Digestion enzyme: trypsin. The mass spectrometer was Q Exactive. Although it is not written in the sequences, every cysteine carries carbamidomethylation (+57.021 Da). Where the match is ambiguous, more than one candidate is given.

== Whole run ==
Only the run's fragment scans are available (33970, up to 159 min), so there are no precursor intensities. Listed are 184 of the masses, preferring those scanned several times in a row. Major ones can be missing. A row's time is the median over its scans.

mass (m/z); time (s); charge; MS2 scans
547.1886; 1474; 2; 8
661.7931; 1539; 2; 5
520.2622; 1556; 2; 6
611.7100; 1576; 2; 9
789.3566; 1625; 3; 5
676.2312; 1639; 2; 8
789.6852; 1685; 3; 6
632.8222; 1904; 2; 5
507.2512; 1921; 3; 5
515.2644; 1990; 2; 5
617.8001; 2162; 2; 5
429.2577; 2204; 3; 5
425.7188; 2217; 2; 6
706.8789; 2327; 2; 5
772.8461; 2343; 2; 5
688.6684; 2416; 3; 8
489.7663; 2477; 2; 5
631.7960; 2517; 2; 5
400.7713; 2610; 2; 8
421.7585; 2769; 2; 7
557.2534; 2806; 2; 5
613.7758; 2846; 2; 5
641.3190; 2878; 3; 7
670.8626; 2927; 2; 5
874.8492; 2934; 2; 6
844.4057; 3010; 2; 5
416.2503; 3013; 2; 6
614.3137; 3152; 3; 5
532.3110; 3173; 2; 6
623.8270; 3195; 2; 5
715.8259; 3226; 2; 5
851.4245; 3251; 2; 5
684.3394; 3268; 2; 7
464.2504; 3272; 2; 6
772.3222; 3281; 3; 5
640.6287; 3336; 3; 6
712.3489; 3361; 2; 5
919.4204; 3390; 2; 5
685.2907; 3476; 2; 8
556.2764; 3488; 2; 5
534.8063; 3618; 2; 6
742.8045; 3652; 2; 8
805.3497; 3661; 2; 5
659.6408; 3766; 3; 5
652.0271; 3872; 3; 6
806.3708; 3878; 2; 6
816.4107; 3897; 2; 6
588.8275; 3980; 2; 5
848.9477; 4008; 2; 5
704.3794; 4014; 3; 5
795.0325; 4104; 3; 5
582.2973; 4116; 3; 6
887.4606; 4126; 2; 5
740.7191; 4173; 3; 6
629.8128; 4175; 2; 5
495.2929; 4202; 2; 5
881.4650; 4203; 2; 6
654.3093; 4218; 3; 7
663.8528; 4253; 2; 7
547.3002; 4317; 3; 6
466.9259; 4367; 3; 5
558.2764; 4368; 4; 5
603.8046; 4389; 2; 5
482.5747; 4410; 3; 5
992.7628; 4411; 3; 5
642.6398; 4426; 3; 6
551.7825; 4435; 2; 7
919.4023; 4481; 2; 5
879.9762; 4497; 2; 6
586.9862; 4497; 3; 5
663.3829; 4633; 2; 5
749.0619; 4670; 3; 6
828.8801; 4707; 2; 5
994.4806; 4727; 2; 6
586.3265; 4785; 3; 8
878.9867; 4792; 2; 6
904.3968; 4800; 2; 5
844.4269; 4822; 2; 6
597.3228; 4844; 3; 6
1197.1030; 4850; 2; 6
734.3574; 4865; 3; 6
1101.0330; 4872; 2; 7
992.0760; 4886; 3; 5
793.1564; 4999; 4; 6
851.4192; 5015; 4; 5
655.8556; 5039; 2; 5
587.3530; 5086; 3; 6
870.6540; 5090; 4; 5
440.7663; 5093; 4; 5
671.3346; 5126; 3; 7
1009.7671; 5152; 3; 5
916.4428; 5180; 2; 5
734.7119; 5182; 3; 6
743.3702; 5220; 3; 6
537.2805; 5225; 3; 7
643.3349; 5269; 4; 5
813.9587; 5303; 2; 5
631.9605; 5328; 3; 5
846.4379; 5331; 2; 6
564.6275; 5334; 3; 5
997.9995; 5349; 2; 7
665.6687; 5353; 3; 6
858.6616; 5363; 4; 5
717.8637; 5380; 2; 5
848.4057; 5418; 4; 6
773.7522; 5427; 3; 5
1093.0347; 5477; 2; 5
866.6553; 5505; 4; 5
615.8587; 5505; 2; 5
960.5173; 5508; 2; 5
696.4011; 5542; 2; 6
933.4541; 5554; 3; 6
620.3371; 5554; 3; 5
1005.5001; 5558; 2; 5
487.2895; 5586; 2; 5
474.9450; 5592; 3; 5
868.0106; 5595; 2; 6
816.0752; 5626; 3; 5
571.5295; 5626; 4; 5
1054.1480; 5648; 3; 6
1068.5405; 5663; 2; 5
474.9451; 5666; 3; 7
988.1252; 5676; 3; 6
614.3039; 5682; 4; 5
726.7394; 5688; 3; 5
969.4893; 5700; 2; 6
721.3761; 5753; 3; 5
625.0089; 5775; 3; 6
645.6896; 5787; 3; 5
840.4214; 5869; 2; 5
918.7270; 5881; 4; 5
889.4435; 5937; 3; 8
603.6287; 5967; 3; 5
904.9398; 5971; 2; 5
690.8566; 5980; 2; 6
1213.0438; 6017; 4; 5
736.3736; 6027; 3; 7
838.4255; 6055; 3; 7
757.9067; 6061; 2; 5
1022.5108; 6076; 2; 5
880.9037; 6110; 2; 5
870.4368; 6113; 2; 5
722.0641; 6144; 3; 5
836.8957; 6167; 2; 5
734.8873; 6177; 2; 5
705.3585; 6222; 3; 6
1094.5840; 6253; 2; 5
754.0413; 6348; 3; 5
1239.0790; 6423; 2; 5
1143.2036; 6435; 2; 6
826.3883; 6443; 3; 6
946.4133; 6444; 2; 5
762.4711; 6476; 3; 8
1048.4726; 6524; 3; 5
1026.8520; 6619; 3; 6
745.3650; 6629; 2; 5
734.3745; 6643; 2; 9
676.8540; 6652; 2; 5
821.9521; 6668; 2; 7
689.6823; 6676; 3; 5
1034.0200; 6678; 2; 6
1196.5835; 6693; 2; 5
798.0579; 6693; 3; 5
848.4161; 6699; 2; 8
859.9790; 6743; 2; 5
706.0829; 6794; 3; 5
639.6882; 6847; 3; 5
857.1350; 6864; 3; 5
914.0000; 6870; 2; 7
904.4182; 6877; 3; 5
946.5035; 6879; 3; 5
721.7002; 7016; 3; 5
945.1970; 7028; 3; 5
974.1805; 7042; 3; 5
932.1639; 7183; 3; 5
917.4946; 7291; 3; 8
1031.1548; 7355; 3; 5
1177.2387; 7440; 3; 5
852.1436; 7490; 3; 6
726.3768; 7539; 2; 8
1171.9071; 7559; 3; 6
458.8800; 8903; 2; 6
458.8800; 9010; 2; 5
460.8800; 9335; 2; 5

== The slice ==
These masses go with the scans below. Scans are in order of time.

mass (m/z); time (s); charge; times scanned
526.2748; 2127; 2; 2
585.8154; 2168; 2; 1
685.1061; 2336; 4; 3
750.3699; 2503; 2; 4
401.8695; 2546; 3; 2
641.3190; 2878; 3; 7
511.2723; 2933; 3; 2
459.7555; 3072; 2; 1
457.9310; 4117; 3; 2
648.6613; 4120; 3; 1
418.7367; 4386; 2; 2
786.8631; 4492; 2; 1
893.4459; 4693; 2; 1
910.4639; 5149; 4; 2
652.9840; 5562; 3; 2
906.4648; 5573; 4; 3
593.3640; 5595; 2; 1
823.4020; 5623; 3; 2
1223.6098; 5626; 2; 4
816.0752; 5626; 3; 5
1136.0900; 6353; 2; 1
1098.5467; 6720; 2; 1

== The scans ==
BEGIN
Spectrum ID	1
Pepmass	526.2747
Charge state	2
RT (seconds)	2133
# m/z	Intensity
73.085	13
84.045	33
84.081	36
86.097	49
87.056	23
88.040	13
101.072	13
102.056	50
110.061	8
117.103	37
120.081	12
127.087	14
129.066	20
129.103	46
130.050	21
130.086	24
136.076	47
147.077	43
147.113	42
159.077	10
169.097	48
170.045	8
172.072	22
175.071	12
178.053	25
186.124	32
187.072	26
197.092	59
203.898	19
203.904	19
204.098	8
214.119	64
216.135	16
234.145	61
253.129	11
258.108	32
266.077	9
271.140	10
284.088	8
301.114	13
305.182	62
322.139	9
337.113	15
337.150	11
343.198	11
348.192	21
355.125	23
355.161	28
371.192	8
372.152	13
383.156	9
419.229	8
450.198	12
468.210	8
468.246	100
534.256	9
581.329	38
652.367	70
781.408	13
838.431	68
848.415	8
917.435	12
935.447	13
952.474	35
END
Best hit: VNGEAIYASK
Conf.: 99%
Peak assignments: [(84.045, "imm(E-H2O)"), (84.081, "imm(K-NH3)"), (86.097, "imm(L/I)"), (87.056, "imm(N)"), (102.056, "imm(E)"), (129.103, "y1-H2O"), (130.086, "y1-NH3"), (136.076, "imm(Y)"), (147.113, "y1"), (159.077, "int(AS)"), (172.072, "int(NG)"), (186.124, "a2"), (187.072, "int(GE)"), (197.092, "b2-NH3"), (214.119, "b2"), (216.135, "y2-H2O"), (234.145, "y2"), (253.129, "b3-H2O"), (258.108, "int(GEA)"), (271.140, "b3"), (301.114, "int(NGE)"), (305.182, "y3"), (322.139, "int(YAS)"), (348.192, "int(AIY)"), (371.192, "int(GEAI)"), (372.152, "int(NGEA)"), (383.156, "b4-NH3"), (419.229, "int(AIYA)"), (468.246, "y4"), (581.329, "y5"), (652.367, "y6"), (781.408, "y7"), (838.431, "y8"), (935.447, "y9-NH3"), (952.474, "y9")]

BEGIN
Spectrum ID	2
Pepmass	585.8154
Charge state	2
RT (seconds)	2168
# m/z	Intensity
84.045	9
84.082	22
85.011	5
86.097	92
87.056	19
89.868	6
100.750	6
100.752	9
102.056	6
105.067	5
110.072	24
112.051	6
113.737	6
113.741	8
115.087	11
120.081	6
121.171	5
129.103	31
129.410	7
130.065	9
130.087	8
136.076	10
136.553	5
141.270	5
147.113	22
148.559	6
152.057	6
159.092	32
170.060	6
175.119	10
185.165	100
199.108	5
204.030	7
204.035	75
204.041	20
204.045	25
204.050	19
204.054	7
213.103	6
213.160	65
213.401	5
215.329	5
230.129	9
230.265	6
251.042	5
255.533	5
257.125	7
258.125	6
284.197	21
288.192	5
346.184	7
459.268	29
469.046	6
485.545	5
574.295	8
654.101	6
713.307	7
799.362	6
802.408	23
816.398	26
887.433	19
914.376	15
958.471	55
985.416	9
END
Best hit: VLAANQDLGNR
Conf.: 99%
Peak assignments: [(84.045, "imm(Q-NH3)"), (86.097, "imm(L/I)"), (87.056, "imm(N)"), (175.119, "y1"), (185.165, "a2"), (213.160, "b2"), (257.125, "int(AAN)"), (284.197, "b3"), (346.184, "y3"), (459.268, "y4"), (574.295, "y5"), (816.398, "y7"), (887.433, "y8"), (958.471, "y9")]

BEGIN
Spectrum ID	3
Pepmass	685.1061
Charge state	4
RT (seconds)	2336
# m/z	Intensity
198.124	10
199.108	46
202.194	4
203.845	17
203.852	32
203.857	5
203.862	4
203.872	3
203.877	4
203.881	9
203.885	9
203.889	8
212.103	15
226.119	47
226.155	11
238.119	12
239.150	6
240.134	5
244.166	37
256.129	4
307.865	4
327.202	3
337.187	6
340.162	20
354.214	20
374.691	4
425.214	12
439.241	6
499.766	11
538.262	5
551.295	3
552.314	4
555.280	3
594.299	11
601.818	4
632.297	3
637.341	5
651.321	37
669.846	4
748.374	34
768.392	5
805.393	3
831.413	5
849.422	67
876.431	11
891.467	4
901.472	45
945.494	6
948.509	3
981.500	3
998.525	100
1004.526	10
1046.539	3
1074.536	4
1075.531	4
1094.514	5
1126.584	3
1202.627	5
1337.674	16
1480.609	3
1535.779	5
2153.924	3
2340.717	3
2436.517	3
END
Best hit: none found

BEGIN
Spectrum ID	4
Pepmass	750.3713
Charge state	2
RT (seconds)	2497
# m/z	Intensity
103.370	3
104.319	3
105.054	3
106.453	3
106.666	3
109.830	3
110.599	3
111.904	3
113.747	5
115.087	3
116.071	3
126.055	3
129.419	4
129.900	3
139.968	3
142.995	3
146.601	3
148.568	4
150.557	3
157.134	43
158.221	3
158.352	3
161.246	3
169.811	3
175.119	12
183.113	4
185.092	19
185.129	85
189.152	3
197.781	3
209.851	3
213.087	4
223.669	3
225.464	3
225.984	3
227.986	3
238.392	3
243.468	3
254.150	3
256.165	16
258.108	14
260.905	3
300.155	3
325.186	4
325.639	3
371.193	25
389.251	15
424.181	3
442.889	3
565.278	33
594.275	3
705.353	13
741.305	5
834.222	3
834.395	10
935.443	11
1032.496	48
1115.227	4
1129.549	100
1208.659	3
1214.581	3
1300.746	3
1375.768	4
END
Best hit: LAADPPTENSDITR
Conf.: 99%
Peak assignments: [(157.134, "a2"), (175.119, "y1"), (185.092, "int(DP-CO)"), (185.129, "b2"), (213.087, "int(DP)"), (256.165, "b3"), (258.108, "int(AAD)"), (371.193, "b4"), (389.251, "y3"), (565.278, "y10++"), (705.353, "y6"), (834.395, "y7"), (935.443, "y8"), (1032.496, "y9"), (1129.549, "y10")]

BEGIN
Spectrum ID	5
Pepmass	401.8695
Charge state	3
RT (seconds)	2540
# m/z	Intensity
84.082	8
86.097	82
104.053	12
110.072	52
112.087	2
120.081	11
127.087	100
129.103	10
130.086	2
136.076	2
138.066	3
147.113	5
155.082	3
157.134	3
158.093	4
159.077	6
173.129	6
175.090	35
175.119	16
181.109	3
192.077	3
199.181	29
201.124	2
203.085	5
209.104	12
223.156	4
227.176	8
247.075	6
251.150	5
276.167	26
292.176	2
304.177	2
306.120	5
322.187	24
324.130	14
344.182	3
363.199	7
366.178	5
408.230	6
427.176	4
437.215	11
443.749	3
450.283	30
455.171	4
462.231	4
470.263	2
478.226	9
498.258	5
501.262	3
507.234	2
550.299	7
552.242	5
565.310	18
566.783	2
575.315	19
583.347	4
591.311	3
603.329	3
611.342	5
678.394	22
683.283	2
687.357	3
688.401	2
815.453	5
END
Best hit: AMDAHLDFRK
Conf.: 99%
Peak assignments: [(84.082, "imm(K-NH3)"), (86.097, "imm(L/I)"), (104.053, "imm(M)"), (110.072, "imm(H)"), (112.087, "imm(R-NH3)"), (120.081, "imm(F)"), (129.103, "y1-H2O"), (130.086, "y1-NH3"), (147.113, "y1"), (175.090, "a2"), (181.109, "int(AH-CO)"), (203.085, "b2"), (209.104, "int(AH)"), (223.156, "int(HL-CO)"), (247.075, "int(MD)"), (251.150, "int(HL)"), (304.177, "int(FR)"), (322.187, "int(AHL)"), (324.130, "int(DAH)"), (366.178, "int(HLD)"), (408.230, "y6++"), (437.215, "int(DAHL)"), (443.749, "y7++"), (450.283, "y3"), (455.171, "int(MDAH)"), (501.262, "y8++"), (565.310, "y4"), (566.783, "y9++"), (678.394, "y5"), (815.453, "y6")]
Another precursor seems to contribute: HRGFLIDTSR (3+, m/z 401.22): y1 175.119, y3 363.199, y4 478.226, b4 498.258, y5 591.311, b5 611.342

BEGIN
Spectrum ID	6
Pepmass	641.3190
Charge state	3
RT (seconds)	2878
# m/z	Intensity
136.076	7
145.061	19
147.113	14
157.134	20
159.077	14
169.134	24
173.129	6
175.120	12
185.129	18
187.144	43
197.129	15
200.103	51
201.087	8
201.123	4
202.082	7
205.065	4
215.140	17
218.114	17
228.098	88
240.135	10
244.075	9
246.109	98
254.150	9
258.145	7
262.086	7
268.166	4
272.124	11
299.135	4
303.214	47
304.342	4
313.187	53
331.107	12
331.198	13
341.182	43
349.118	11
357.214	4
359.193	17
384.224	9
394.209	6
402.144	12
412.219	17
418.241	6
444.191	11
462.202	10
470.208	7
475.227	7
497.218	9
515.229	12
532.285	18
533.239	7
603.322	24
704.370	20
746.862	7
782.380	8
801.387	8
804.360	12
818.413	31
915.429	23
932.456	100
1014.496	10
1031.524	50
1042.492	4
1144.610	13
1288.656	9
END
Best hit: none found

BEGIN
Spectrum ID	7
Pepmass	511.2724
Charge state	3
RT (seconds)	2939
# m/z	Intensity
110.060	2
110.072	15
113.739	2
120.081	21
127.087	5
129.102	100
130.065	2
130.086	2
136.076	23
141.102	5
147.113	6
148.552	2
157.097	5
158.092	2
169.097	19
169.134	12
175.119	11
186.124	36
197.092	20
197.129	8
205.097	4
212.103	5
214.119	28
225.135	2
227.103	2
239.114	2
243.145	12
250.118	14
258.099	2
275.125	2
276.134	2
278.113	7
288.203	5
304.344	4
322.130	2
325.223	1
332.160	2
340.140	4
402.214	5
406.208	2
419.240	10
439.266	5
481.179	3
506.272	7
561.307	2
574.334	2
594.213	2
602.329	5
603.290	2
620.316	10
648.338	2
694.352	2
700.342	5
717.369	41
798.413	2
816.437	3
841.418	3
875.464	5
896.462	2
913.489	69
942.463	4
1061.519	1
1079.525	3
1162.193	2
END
Best hit: VNYGGKPVPNSPFR
Conf.: 99%
Peak assignments: [(120.081, "imm(F)"), (136.076, "imm(Y)"), (158.092, "y1-NH3"), (169.134, "int(PV-CO)"), (175.119, "y1"), (186.124, "a2"), (197.092, "b2-NH3"), (197.129, "int(PV)"), (212.103, "int(PN)"), (214.119, "b2"), (243.145, "int(GGK)"), (250.118, "int(NY-CO)"), (278.113, "int(NY)"), (325.223, "int(KPV)"), (332.160, "int(SPF)"), (402.214, "y3-NH3"), (406.208, "int(YGGK)"), (419.240, "y3"), (506.272, "y4"), (603.290, "y5-NH3"), (620.316, "y5"), (700.342, "y6-NH3"), (717.369, "y6"), (798.413, "b8-NH3"), (816.437, "y7"), (896.462, "y8-NH3"), (913.489, "y8")]

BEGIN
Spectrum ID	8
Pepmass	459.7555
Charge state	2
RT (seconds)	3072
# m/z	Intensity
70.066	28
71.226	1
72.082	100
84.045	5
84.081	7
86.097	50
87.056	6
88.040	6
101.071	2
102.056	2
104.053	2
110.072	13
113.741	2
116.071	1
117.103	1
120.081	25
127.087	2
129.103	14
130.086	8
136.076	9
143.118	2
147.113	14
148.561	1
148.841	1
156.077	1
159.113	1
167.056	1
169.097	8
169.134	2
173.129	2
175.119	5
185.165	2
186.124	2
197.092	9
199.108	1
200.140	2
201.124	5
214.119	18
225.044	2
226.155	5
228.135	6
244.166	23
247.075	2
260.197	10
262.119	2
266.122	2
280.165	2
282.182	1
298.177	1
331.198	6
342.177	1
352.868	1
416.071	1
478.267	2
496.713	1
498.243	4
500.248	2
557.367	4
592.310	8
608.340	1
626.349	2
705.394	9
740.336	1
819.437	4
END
Best hit: VNINFSPK
Conf.: 99%
Peak assignments: [(70.066, "imm(P)"), (72.082, "imm(V)"), (84.081, "imm(K-NH3)"), (86.097, "imm(L/I)"), (87.056, "imm(N)"), (120.081, "imm(F)"), (129.103, "y1-H2O"), (130.086, "y1-NH3"), (147.113, "y1"), (186.124, "a2"), (197.092, "b2-NH3"), (200.140, "int(NI-CO)"), (214.119, "b2"), (226.155, "y2-H2O"), (228.135, "int(NI)"), (244.166, "y2"), (262.119, "int(NF)"), (331.198, "y3"), (342.177, "int(NIN)"), (478.267, "y4"), (592.310, "y5"), (705.394, "y6"), (819.437, "y7")]

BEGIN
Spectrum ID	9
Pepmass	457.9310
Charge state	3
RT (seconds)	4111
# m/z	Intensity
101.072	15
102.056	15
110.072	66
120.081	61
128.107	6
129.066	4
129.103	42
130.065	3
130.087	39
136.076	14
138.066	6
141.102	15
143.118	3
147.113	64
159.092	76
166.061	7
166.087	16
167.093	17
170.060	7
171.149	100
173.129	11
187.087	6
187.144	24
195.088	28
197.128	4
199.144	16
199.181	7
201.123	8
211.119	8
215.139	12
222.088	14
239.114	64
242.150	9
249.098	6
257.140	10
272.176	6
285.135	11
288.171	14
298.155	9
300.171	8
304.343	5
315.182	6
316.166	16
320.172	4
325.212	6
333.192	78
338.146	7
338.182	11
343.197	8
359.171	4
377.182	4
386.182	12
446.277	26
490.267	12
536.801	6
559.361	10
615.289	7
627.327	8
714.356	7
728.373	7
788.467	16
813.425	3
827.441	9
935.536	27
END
Best hit: VVTHFTQIIWK
Conf.: 99%
Peak assignments: [(101.072, "imm(Q)"), (110.072, "imm(H)"), (120.081, "imm(F)"), (129.103, "y1-H2O"), (130.087, "y1-NH3"), (147.113, "y1"), (159.092, "imm(W)"), (171.149, "a2"), (173.129, "int(VT-CO)"), (199.144, "b2"), (201.123, "int(VT)"), (211.119, "int(TH-CO)"), (239.114, "int(TH)"), (242.150, "int(QI)"), (257.140, "int(HF-CO)"), (272.176, "int(IW-CO)"), (285.135, "int(HF)"), (300.171, "int(IW)"), (315.182, "y2-H2O"), (316.166, "y2-NH3"), (320.172, "int(VTH-H2O)"), (333.192, "y2"), (338.182, "int(VTH)"), (343.197, "int(TQI)"), (359.171, "int(FTQ-H2O)"), (377.182, "int(FTQ)"), (386.182, "int(THF)"), (446.277, "y3"), (490.267, "int(FTQI)"), (536.801, "y8++"), (559.361, "y4"), (788.467, "y6"), (813.425, "b7"), (935.536, "y7")]

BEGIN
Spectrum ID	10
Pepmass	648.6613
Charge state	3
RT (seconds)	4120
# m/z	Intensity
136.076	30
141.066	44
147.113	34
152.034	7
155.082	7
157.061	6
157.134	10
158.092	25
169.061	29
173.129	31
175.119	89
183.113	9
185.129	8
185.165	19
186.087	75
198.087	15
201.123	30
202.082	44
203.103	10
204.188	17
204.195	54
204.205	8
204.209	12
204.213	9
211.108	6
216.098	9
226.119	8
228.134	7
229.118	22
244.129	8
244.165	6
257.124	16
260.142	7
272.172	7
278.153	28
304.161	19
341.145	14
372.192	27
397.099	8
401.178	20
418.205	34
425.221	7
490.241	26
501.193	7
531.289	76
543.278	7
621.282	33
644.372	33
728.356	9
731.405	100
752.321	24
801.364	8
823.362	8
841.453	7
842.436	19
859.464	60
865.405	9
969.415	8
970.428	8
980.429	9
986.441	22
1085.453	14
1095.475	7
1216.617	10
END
Best hit: ANAEN[Deamidated]KVEEVQSLINER
Conf.: 95%
Peak assignments: [(158.092, "a2"), (169.061, "b2-NH3"), (173.129, "int(SL-CO)"), (175.119, "y1"), (183.113, "int(SL-H2O)"), (186.087, "b2"), (198.087, "int(QS-H2O)"), (201.123, "int(SL)"), (211.108, "int(VE-H2O)"), (216.098, "int(QS)"), (228.134, "int(VQ)"), (229.118, "int(VE)"), (244.129, "int(N[Deamidated]K)"), (257.124, "b3"), (304.161, "y2"), (401.178, "y3-NH3"), (418.205, "y3"), (501.193, "b5"), (531.289, "y4"), (644.372, "y5"), (728.356, "b7"), (731.405, "y6"), (841.453, "y7-H2O"), (842.436, "y7-NH3"), (859.464, "y7"), (969.415, "b9-NH3"), (986.441, "b9"), (1216.617, "y10")]

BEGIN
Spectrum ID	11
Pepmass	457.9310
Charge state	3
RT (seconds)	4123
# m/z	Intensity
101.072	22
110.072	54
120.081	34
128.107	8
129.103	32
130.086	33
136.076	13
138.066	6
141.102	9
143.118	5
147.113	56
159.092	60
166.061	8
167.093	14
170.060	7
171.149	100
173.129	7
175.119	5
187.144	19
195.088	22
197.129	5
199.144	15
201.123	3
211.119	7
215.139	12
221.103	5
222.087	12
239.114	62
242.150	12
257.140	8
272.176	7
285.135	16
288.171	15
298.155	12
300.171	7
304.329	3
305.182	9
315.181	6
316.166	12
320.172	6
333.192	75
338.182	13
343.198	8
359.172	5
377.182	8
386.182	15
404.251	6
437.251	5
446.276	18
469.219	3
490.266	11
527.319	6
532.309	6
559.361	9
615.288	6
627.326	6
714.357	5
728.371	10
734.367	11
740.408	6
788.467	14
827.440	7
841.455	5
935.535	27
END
The same precursor as scan 9 and at about the same time. The peaks in common include scan 9's b2, y1, y2, y3, y4, y6 and y7.
Best hit: VVTHFTQIIWK
Conf.: 99%
Peak assignments: [(101.072, "imm(Q)"), (110.072, "imm(H)"), (120.081, "imm(F)"), (129.103, "y1-H2O"), (130.086, "y1-NH3"), (147.113, "y1"), (159.092, "imm(W)"), (171.149, "a2"), (173.129, "int(VT-CO)"), (199.144, "b2"), (201.123, "int(VT)"), (211.119, "int(TH-CO)"), (221.103, "int(TH-H2O)"), (239.114, "int(TH)"), (242.150, "int(QI)"), (257.140, "int(HF-CO)"), (272.176, "int(IW-CO)"), (285.135, "int(HF)"), (300.171, "int(IW)"), (315.181, "y2-H2O"), (316.166, "y2-NH3"), (320.172, "int(VTH-H2O)"), (333.192, "y2"), (338.182, "int(VTH)"), (343.198, "int(TQI)"), (359.172, "int(FTQ-H2O)"), (377.182, "int(FTQ)"), (386.182, "int(THF)"), (437.251, "b4"), (446.276, "y3"), (490.266, "int(FTQI)"), (559.361, "y4"), (788.467, "y6"), (935.535, "y7")]

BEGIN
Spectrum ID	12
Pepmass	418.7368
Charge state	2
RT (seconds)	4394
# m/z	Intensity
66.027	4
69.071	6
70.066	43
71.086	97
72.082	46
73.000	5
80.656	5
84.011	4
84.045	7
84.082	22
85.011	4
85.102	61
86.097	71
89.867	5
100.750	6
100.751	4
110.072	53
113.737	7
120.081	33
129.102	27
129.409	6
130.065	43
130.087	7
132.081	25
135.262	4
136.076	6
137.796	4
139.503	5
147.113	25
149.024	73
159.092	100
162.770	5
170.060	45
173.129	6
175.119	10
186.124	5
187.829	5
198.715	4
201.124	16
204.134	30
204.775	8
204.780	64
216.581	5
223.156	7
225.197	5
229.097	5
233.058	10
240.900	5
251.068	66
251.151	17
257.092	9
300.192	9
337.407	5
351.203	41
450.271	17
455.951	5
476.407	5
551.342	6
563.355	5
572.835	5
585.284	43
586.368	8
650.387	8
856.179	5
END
Best hit: WSIVFGK
Conf.: 99%
Peak assignments: [(72.082, "imm(V)"), (84.082, "imm(K-NH3)"), (86.097, "imm(L/I)"), (120.081, "imm(F)"), (129.102, "y1-H2O"), (130.087, "y1-NH3"), (147.113, "y1"), (159.092, "imm(W)"), (186.124, "y2-H2O"), (204.134, "y2"), (300.192, "int(SIV)"), (351.203, "y3"), (450.271, "y4"), (563.355, "y5"), (650.387, "y6")]

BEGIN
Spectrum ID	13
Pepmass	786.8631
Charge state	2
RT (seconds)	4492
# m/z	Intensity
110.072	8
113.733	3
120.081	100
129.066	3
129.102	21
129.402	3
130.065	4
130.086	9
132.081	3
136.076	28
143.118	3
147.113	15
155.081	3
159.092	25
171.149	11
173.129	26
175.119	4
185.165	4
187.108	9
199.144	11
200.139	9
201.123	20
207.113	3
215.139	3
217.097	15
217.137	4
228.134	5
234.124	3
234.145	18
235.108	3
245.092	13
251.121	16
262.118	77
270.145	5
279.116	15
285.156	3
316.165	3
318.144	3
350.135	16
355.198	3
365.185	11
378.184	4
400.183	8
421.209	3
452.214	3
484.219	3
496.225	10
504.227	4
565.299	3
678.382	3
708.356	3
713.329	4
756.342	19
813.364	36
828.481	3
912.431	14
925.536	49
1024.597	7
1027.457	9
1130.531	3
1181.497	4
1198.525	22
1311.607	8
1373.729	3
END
Best hit: FNLGNDVGPYMMSK
Conf.: 99%
Peak assignments: [(120.081, "imm(F)"), (129.102, "y1-H2O"), (130.086, "y1-NH3"), (136.076, "imm(Y)"), (147.113, "y1"), (155.081, "int(GP)"), (200.139, "int(NL-CO)"), (228.134, "int(NL)"), (234.124, "a2"), (234.145, "y2"), (245.092, "b2-NH3"), (262.118, "b2"), (285.156, "int(NLG)"), (318.144, "int(GPY)"), (365.185, "y3"), (400.183, "int(LGND)"), (496.225, "y4"), (713.329, "y13++"), (756.342, "y6"), (813.364, "y7"), (912.431, "y8"), (1027.457, "y9"), (1181.497, "y11-NH3"), (1198.525, "y11"), (1311.607, "y12")]

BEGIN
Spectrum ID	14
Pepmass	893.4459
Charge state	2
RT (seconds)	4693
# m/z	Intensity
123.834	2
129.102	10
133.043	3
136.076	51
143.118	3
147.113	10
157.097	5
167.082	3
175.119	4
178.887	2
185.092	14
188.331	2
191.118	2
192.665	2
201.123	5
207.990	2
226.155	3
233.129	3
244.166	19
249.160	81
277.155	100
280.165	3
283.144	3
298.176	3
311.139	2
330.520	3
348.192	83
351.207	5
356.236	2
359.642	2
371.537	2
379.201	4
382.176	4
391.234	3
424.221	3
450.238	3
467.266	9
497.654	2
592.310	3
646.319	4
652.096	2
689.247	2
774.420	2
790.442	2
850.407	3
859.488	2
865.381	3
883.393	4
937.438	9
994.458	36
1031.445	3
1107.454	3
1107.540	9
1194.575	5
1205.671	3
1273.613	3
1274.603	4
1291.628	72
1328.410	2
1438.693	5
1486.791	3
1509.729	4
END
Best hit: YIAFPSIGSGSNNSFPK
Conf.: 99%
Peak assignments: [(129.102, "y1-H2O"), (136.076, "imm(Y)"), (147.113, "y1"), (157.097, "int(PS-CO)"), (167.082, "int(PS-H2O)"), (185.092, "int(PS)"), (201.123, "int(SI)"), (226.155, "y2-H2O"), (244.166, "y2"), (249.160, "a2"), (277.155, "b2"), (280.165, "int(PSI-H2O)"), (298.176, "int(PSI)"), (348.192, "b3"), (391.234, "y3"), (592.310, "b5"), (646.319, "y13++"), (774.420, "b7-H2O"), (850.407, "y8"), (937.438, "y9"), (994.458, "y10"), (1107.540, "y11"), (1194.575, "b12"), (1273.613, "y13-H2O"), (1274.603, "y13-NH3"), (1291.628, "y13"), (1438.693, "y14"), (1509.729, "y15")]

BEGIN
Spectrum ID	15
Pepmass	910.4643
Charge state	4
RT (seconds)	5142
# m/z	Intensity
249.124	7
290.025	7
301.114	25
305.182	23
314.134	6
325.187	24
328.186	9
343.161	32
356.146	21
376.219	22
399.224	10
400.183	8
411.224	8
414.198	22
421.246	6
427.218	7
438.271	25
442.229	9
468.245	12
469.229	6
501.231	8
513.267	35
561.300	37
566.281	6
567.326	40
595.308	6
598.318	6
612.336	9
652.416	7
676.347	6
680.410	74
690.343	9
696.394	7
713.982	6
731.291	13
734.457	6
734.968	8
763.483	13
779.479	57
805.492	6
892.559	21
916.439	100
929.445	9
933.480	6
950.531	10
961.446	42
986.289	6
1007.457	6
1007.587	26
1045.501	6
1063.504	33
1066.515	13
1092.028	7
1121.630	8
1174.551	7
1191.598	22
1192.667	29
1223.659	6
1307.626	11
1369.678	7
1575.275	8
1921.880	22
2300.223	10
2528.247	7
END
Best hit: GGKPNLIVLDNAVTDPLPEELM[Oxidation]DKFPEEGQAGTK
Conf.: 99%
Peak assignments: [(301.114, "int(DNA)"), (305.182, "y3"), (314.134, "int(TDP)"), (325.187, "int(PNL)"), (328.186, "int(VLD)"), (343.161, "int(LDN)"), (356.146, "int(PEE)"), (376.219, "y4"), (400.183, "int(DNAV)"), (414.198, "int(LDNA)"), (427.218, "int(TDPL)"), (438.271, "b9-NH3++"), (442.229, "int(VLDN)"), (469.229, "int(LPEE)"), (561.300, "y6"), (566.281, "int(PLPEE)"), (567.326, "b6"), (652.416, "a7"), (680.410, "b7"), (690.343, "y7"), (731.291, "int(PEELM[Oxidation]D)"), (779.479, "b8"), (892.559, "b9"), (916.439, "y9"), (929.445, "y17-CH4SO++"), (961.446, "y17++"), (1007.587, "b10"), (1045.501, "y10-H2O"), (1063.504, "y10"), (1066.515, "y19++"), (1121.630, "b11"), (1174.551, "y21++"), (1191.598, "y11"), (1192.667, "b12"), (1307.626, "y24-H2O++"), (1921.880, "y17")]

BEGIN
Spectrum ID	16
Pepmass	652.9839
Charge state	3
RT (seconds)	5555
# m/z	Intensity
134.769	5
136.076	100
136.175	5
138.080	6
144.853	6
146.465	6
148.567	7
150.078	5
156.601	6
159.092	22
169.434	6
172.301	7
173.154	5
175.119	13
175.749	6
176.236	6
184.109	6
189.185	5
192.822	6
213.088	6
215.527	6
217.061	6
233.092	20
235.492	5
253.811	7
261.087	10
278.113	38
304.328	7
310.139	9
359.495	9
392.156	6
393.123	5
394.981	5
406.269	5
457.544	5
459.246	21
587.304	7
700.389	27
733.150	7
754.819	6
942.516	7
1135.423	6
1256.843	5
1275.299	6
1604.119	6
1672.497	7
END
Best hit: YNNPPDWQEILQHFR
Conf.: 99%
Peak assignments: [(136.076, "imm(Y)"), (159.092, "imm(W)"), (175.119, "y1"), (213.088, "int(PD)"), (261.087, "b2-NH3"), (278.113, "b2"), (310.139, "int(PPD)"), (392.156, "b3"), (459.246, "y3"), (587.304, "y4"), (700.389, "y5"), (942.516, "y7")]

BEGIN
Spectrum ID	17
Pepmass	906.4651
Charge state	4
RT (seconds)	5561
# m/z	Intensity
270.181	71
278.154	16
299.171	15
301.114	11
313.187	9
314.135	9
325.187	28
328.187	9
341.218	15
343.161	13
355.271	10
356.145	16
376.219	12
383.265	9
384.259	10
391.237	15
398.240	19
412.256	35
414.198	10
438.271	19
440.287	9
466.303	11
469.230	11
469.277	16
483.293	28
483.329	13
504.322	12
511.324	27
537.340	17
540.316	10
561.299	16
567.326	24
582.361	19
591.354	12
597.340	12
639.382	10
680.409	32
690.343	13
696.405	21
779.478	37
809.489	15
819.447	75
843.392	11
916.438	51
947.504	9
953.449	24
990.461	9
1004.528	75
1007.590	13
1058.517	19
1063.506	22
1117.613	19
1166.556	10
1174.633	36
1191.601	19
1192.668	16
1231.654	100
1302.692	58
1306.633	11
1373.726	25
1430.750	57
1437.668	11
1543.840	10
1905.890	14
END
Against scan 15, the neutral mass is about 16.00 Da lighter. Recurring here: scan 15's b10, b12, y4, y6, y7, y9, y10 and y11. Shifted by that mass, divided by the ion's charge: that scan's y17 to 1905.890, y17++ to 953.449, y19++ to 1058.517, y21++ to 1166.556.
Best hit: GGKPNLIVLDNAVTDPLPEELMDKFPEEGQAGTK
Conf.: 90%
Peak assignments: [(301.114, "int(DNA)"), (314.135, "int(TDP)"), (325.187, "int(PNL)"), (328.187, "int(VLD)"), (341.218, "int(NLI)"), (343.161, "int(LDN)"), (356.145, "int(PEE)"), (376.219, "y4"), (414.198, "int(LDNA)"), (438.271, "b9-NH3++"), (440.287, "int(NLIV)"), (469.230, "int(LPEE)"), (537.340, "int(PNLIV)"), (561.299, "y6"), (567.326, "b6"), (680.409, "b7"), (690.343, "y7"), (779.478, "b8"), (916.438, "y9"), (953.449, "y17++"), (1007.590, "b10"), (1058.517, "y19++"), (1063.506, "y10"), (1166.556, "y21++"), (1191.601, "y11"), (1192.668, "b12"), (1306.633, "y12"), (1437.668, "y13"), (1905.890, "y17")]

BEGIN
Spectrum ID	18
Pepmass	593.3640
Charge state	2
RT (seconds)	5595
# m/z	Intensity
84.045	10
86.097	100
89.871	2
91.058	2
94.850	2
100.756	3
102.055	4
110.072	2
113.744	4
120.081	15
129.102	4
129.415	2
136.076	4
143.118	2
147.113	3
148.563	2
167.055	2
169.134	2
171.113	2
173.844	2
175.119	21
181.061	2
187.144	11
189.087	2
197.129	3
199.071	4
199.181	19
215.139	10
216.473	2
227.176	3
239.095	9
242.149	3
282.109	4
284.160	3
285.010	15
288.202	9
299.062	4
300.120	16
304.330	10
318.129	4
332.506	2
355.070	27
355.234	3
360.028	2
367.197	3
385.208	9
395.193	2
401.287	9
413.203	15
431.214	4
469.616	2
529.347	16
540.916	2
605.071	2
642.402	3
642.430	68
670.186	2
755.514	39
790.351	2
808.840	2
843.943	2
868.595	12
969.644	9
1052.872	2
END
Best hit: ESTLILQLLR
Conf.: 99%
Peak assignments: [(84.045, "imm(E-H2O)"), (86.097, "imm(L/I)"), (102.055, "a1"), (175.119, "y1"), (187.144, "int(TL-CO)"), (189.087, "a2"), (197.129, "int(TL-H2O)"), (199.071, "b2-H2O"), (199.181, "int(LI-CO)"), (215.139, "int(TL)"), (227.176, "int(LI)"), (242.149, "int(LQ)"), (288.202, "y2"), (300.120, "b3-H2O"), (318.129, "b3"), (355.234, "int(ILQ)"), (401.287, "y3"), (413.203, "b4-H2O"), (431.214, "b4"), (529.347, "y4"), (642.430, "y5"), (755.514, "y6"), (868.595, "y7"), (969.644, "y8")]

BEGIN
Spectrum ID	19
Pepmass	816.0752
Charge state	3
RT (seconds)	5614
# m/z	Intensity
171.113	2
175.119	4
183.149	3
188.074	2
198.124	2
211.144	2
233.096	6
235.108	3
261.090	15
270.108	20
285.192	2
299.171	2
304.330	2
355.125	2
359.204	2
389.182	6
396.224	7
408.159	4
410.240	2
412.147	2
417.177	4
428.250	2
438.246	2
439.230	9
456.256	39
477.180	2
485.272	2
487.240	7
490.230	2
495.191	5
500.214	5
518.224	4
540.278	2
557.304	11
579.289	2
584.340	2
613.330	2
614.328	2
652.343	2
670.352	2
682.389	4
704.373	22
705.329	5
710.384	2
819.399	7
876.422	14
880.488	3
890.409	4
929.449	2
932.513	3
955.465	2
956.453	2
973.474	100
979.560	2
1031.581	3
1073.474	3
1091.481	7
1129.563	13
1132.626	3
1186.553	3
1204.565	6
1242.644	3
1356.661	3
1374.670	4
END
Best hit: MEFSPIGQGSGLLGVPGDFTPPSR
Conf.: 99%
Peak assignments: [(171.113, "int(IG)"), (175.119, "y1"), (183.149, "int(PI-CO)"), (211.144, "int(PI)"), (233.096, "a2"), (235.108, "int(FS)"), (261.090, "b2"), (270.108, "int(PGD)"), (299.171, "int(IGQ)"), (359.204, "y3"), (396.224, "int(PIGQ)"), (408.159, "b3"), (417.177, "int(PGDF)"), (438.246, "y4-H2O"), (439.230, "y4-NH3"), (456.256, "y4"), (477.180, "b4-H2O"), (487.240, "y9++"), (495.191, "b4"), (518.224, "int(PGDFT)"), (540.278, "y5-NH3"), (557.304, "y5"), (704.373, "y6"), (705.329, "b6"), (819.399, "y7"), (876.422, "y8"), (890.409, "b8"), (955.465, "y9-H2O"), (956.453, "y9-NH3"), (973.474, "y9"), (1073.474, "b11-H2O"), (1091.481, "b11"), (1129.563, "y11"), (1186.553, "b12-H2O"), (1204.565, "b12"), (1242.644, "y12"), (1356.661, "b14-H2O"), (1374.670, "b14")]

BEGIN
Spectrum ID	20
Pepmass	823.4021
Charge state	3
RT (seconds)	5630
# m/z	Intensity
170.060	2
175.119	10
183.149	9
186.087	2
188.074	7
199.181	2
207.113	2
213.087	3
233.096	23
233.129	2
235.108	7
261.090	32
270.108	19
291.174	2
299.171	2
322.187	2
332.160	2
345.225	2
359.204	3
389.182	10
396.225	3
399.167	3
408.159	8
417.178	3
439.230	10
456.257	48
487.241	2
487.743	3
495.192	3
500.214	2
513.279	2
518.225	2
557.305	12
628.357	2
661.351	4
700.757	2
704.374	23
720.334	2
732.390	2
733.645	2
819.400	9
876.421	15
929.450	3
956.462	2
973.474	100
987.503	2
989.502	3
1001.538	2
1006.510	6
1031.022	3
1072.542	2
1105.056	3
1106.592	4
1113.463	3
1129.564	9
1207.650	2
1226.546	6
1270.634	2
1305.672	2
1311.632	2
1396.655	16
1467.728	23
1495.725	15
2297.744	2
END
Best hit: none found

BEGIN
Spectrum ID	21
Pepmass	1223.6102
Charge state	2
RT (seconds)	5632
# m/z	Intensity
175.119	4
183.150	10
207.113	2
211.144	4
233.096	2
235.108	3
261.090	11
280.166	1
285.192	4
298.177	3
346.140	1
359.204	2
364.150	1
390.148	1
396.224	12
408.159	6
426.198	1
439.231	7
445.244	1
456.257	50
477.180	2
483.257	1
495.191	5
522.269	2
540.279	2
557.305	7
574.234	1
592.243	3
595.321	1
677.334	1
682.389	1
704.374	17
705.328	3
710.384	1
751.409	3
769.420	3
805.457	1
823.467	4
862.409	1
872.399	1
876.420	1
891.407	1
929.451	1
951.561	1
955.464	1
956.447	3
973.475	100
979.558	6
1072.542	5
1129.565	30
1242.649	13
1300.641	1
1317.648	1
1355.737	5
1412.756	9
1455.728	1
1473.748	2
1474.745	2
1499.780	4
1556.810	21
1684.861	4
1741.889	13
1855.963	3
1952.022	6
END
Same neutral mass as scan 19, in a different charge state and at about the same time. Recurring here: scan 19's y3, y4, y5, y6, y8, y9, y11 and y12.
Best hit: MEFSPIGQGSGLLGVPGDFTPPSR
Conf.: 99%
Peak assignments: [(175.119, "y1"), (183.150, "int(PI-CO)"), (207.113, "int(FS-CO)"), (211.144, "int(PI)"), (233.096, "a2"), (235.108, "int(FS)"), (261.090, "b2"), (280.166, "int(SPI-H2O)"), (298.177, "int(SPI)"), (346.140, "int(EFS-H2O)"), (359.204, "y3"), (364.150, "int(EFS)"), (390.148, "b3-H2O"), (396.224, "int(PIGQ)"), (408.159, "b3"), (439.231, "y4-NH3"), (445.244, "int(FSPI)"), (456.257, "y4"), (477.180, "b4-H2O"), (495.191, "b4"), (540.279, "y5-NH3"), (557.305, "y5"), (574.234, "b5-H2O"), (592.243, "b5"), (677.334, "a6"), (704.374, "y6"), (705.328, "b6"), (872.399, "b8-H2O"), (876.420, "y8"), (955.464, "y9-H2O"), (956.447, "y9-NH3"), (973.475, "y9"), (1072.542, "y10"), (1129.565, "y11"), (1242.649, "y12"), (1317.648, "b13"), (1355.737, "y13"), (1412.756, "y14"), (1455.728, "b15-H2O"), (1473.748, "b15"), (1474.745, "b15 isotope"), (1499.780, "y15"), (1556.810, "y16"), (1684.861, "y17"), (1741.889, "y18"), (1952.022, "y20")]

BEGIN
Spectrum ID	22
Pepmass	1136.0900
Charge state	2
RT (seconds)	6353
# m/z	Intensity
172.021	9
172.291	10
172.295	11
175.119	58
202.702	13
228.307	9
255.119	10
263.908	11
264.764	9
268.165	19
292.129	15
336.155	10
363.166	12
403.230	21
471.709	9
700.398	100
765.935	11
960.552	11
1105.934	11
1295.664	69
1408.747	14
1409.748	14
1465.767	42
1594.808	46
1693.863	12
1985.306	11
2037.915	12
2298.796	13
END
Best hit: LTAYQVEGIGYDFIPTVLDR as its M+1 isotope
Conf.: 90%
Peak assignments: [(175.119, "y1"), (268.165, "b3-H2O"), (292.129, "int(YQ)"), (336.155, "int(TAY)"), (363.166, "int(AYQ)"), (403.230, "y3"), (700.398, "y6"), (960.552, "y8"), (1295.664, "y11"), (1408.747, "y12"), (1409.748, "y12 isotope"), (1465.767, "y13"), (1594.808, "y14")]

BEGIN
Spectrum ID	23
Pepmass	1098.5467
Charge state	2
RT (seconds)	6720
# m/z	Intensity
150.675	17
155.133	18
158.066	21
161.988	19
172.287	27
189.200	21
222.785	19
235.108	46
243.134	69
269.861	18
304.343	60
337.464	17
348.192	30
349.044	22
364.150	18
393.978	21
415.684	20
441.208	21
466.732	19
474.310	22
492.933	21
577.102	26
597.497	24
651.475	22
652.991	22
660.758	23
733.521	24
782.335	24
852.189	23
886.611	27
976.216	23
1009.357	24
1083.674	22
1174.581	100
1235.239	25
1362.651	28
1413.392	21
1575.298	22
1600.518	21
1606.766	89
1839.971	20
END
Best hit: SFLELPFGMPNFQAIEEAR
Conf.: 90%
Peak assignments: [(235.108, "b2"), (348.192, "b3"), (1174.581, "y10"), (1362.651, "y12"), (1606.766, "y14")]

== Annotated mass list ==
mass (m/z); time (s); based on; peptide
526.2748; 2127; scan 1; VNGEAIYASK
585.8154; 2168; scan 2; VLAANQDLGNR
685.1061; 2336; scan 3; not assigned
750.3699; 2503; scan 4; LAADPPTENSDITR
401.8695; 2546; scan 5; AMDAHLDFRK
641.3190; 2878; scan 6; not assigned
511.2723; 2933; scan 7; VNYGGKPVPNSPFR
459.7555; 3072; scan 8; VNINFSPK
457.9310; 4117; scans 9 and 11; VVTHFTQIIWK
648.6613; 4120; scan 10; ANAEN[Deamidated]KVEEVQSLINER
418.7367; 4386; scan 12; WSIVFGK
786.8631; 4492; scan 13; FNLGNDVGPYMMSK
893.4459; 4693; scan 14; YIAFPSIGSGSNNSFPK
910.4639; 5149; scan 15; GGKPNLIVLDNAVTDPLPEELM[Oxidation]DKFPEEGQAGTK
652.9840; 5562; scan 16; YNNPPDWQEILQHFR
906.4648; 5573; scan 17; GGKPNLIVLDNAVTDPLPEELMDKFPEEGQAGTK
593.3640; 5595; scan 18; ESTLILQLLR
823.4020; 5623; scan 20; not assigned
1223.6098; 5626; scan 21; MEFSPIGQGSGLLGVPGDFTPPSR
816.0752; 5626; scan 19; MEFSPIGQGSGLLGVPGDFTPPSR
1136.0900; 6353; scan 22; LTAYQVEGIGYDFIPTVLDR as its M+1 isotope
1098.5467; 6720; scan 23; SFLELPFGMPNFQAIEEAR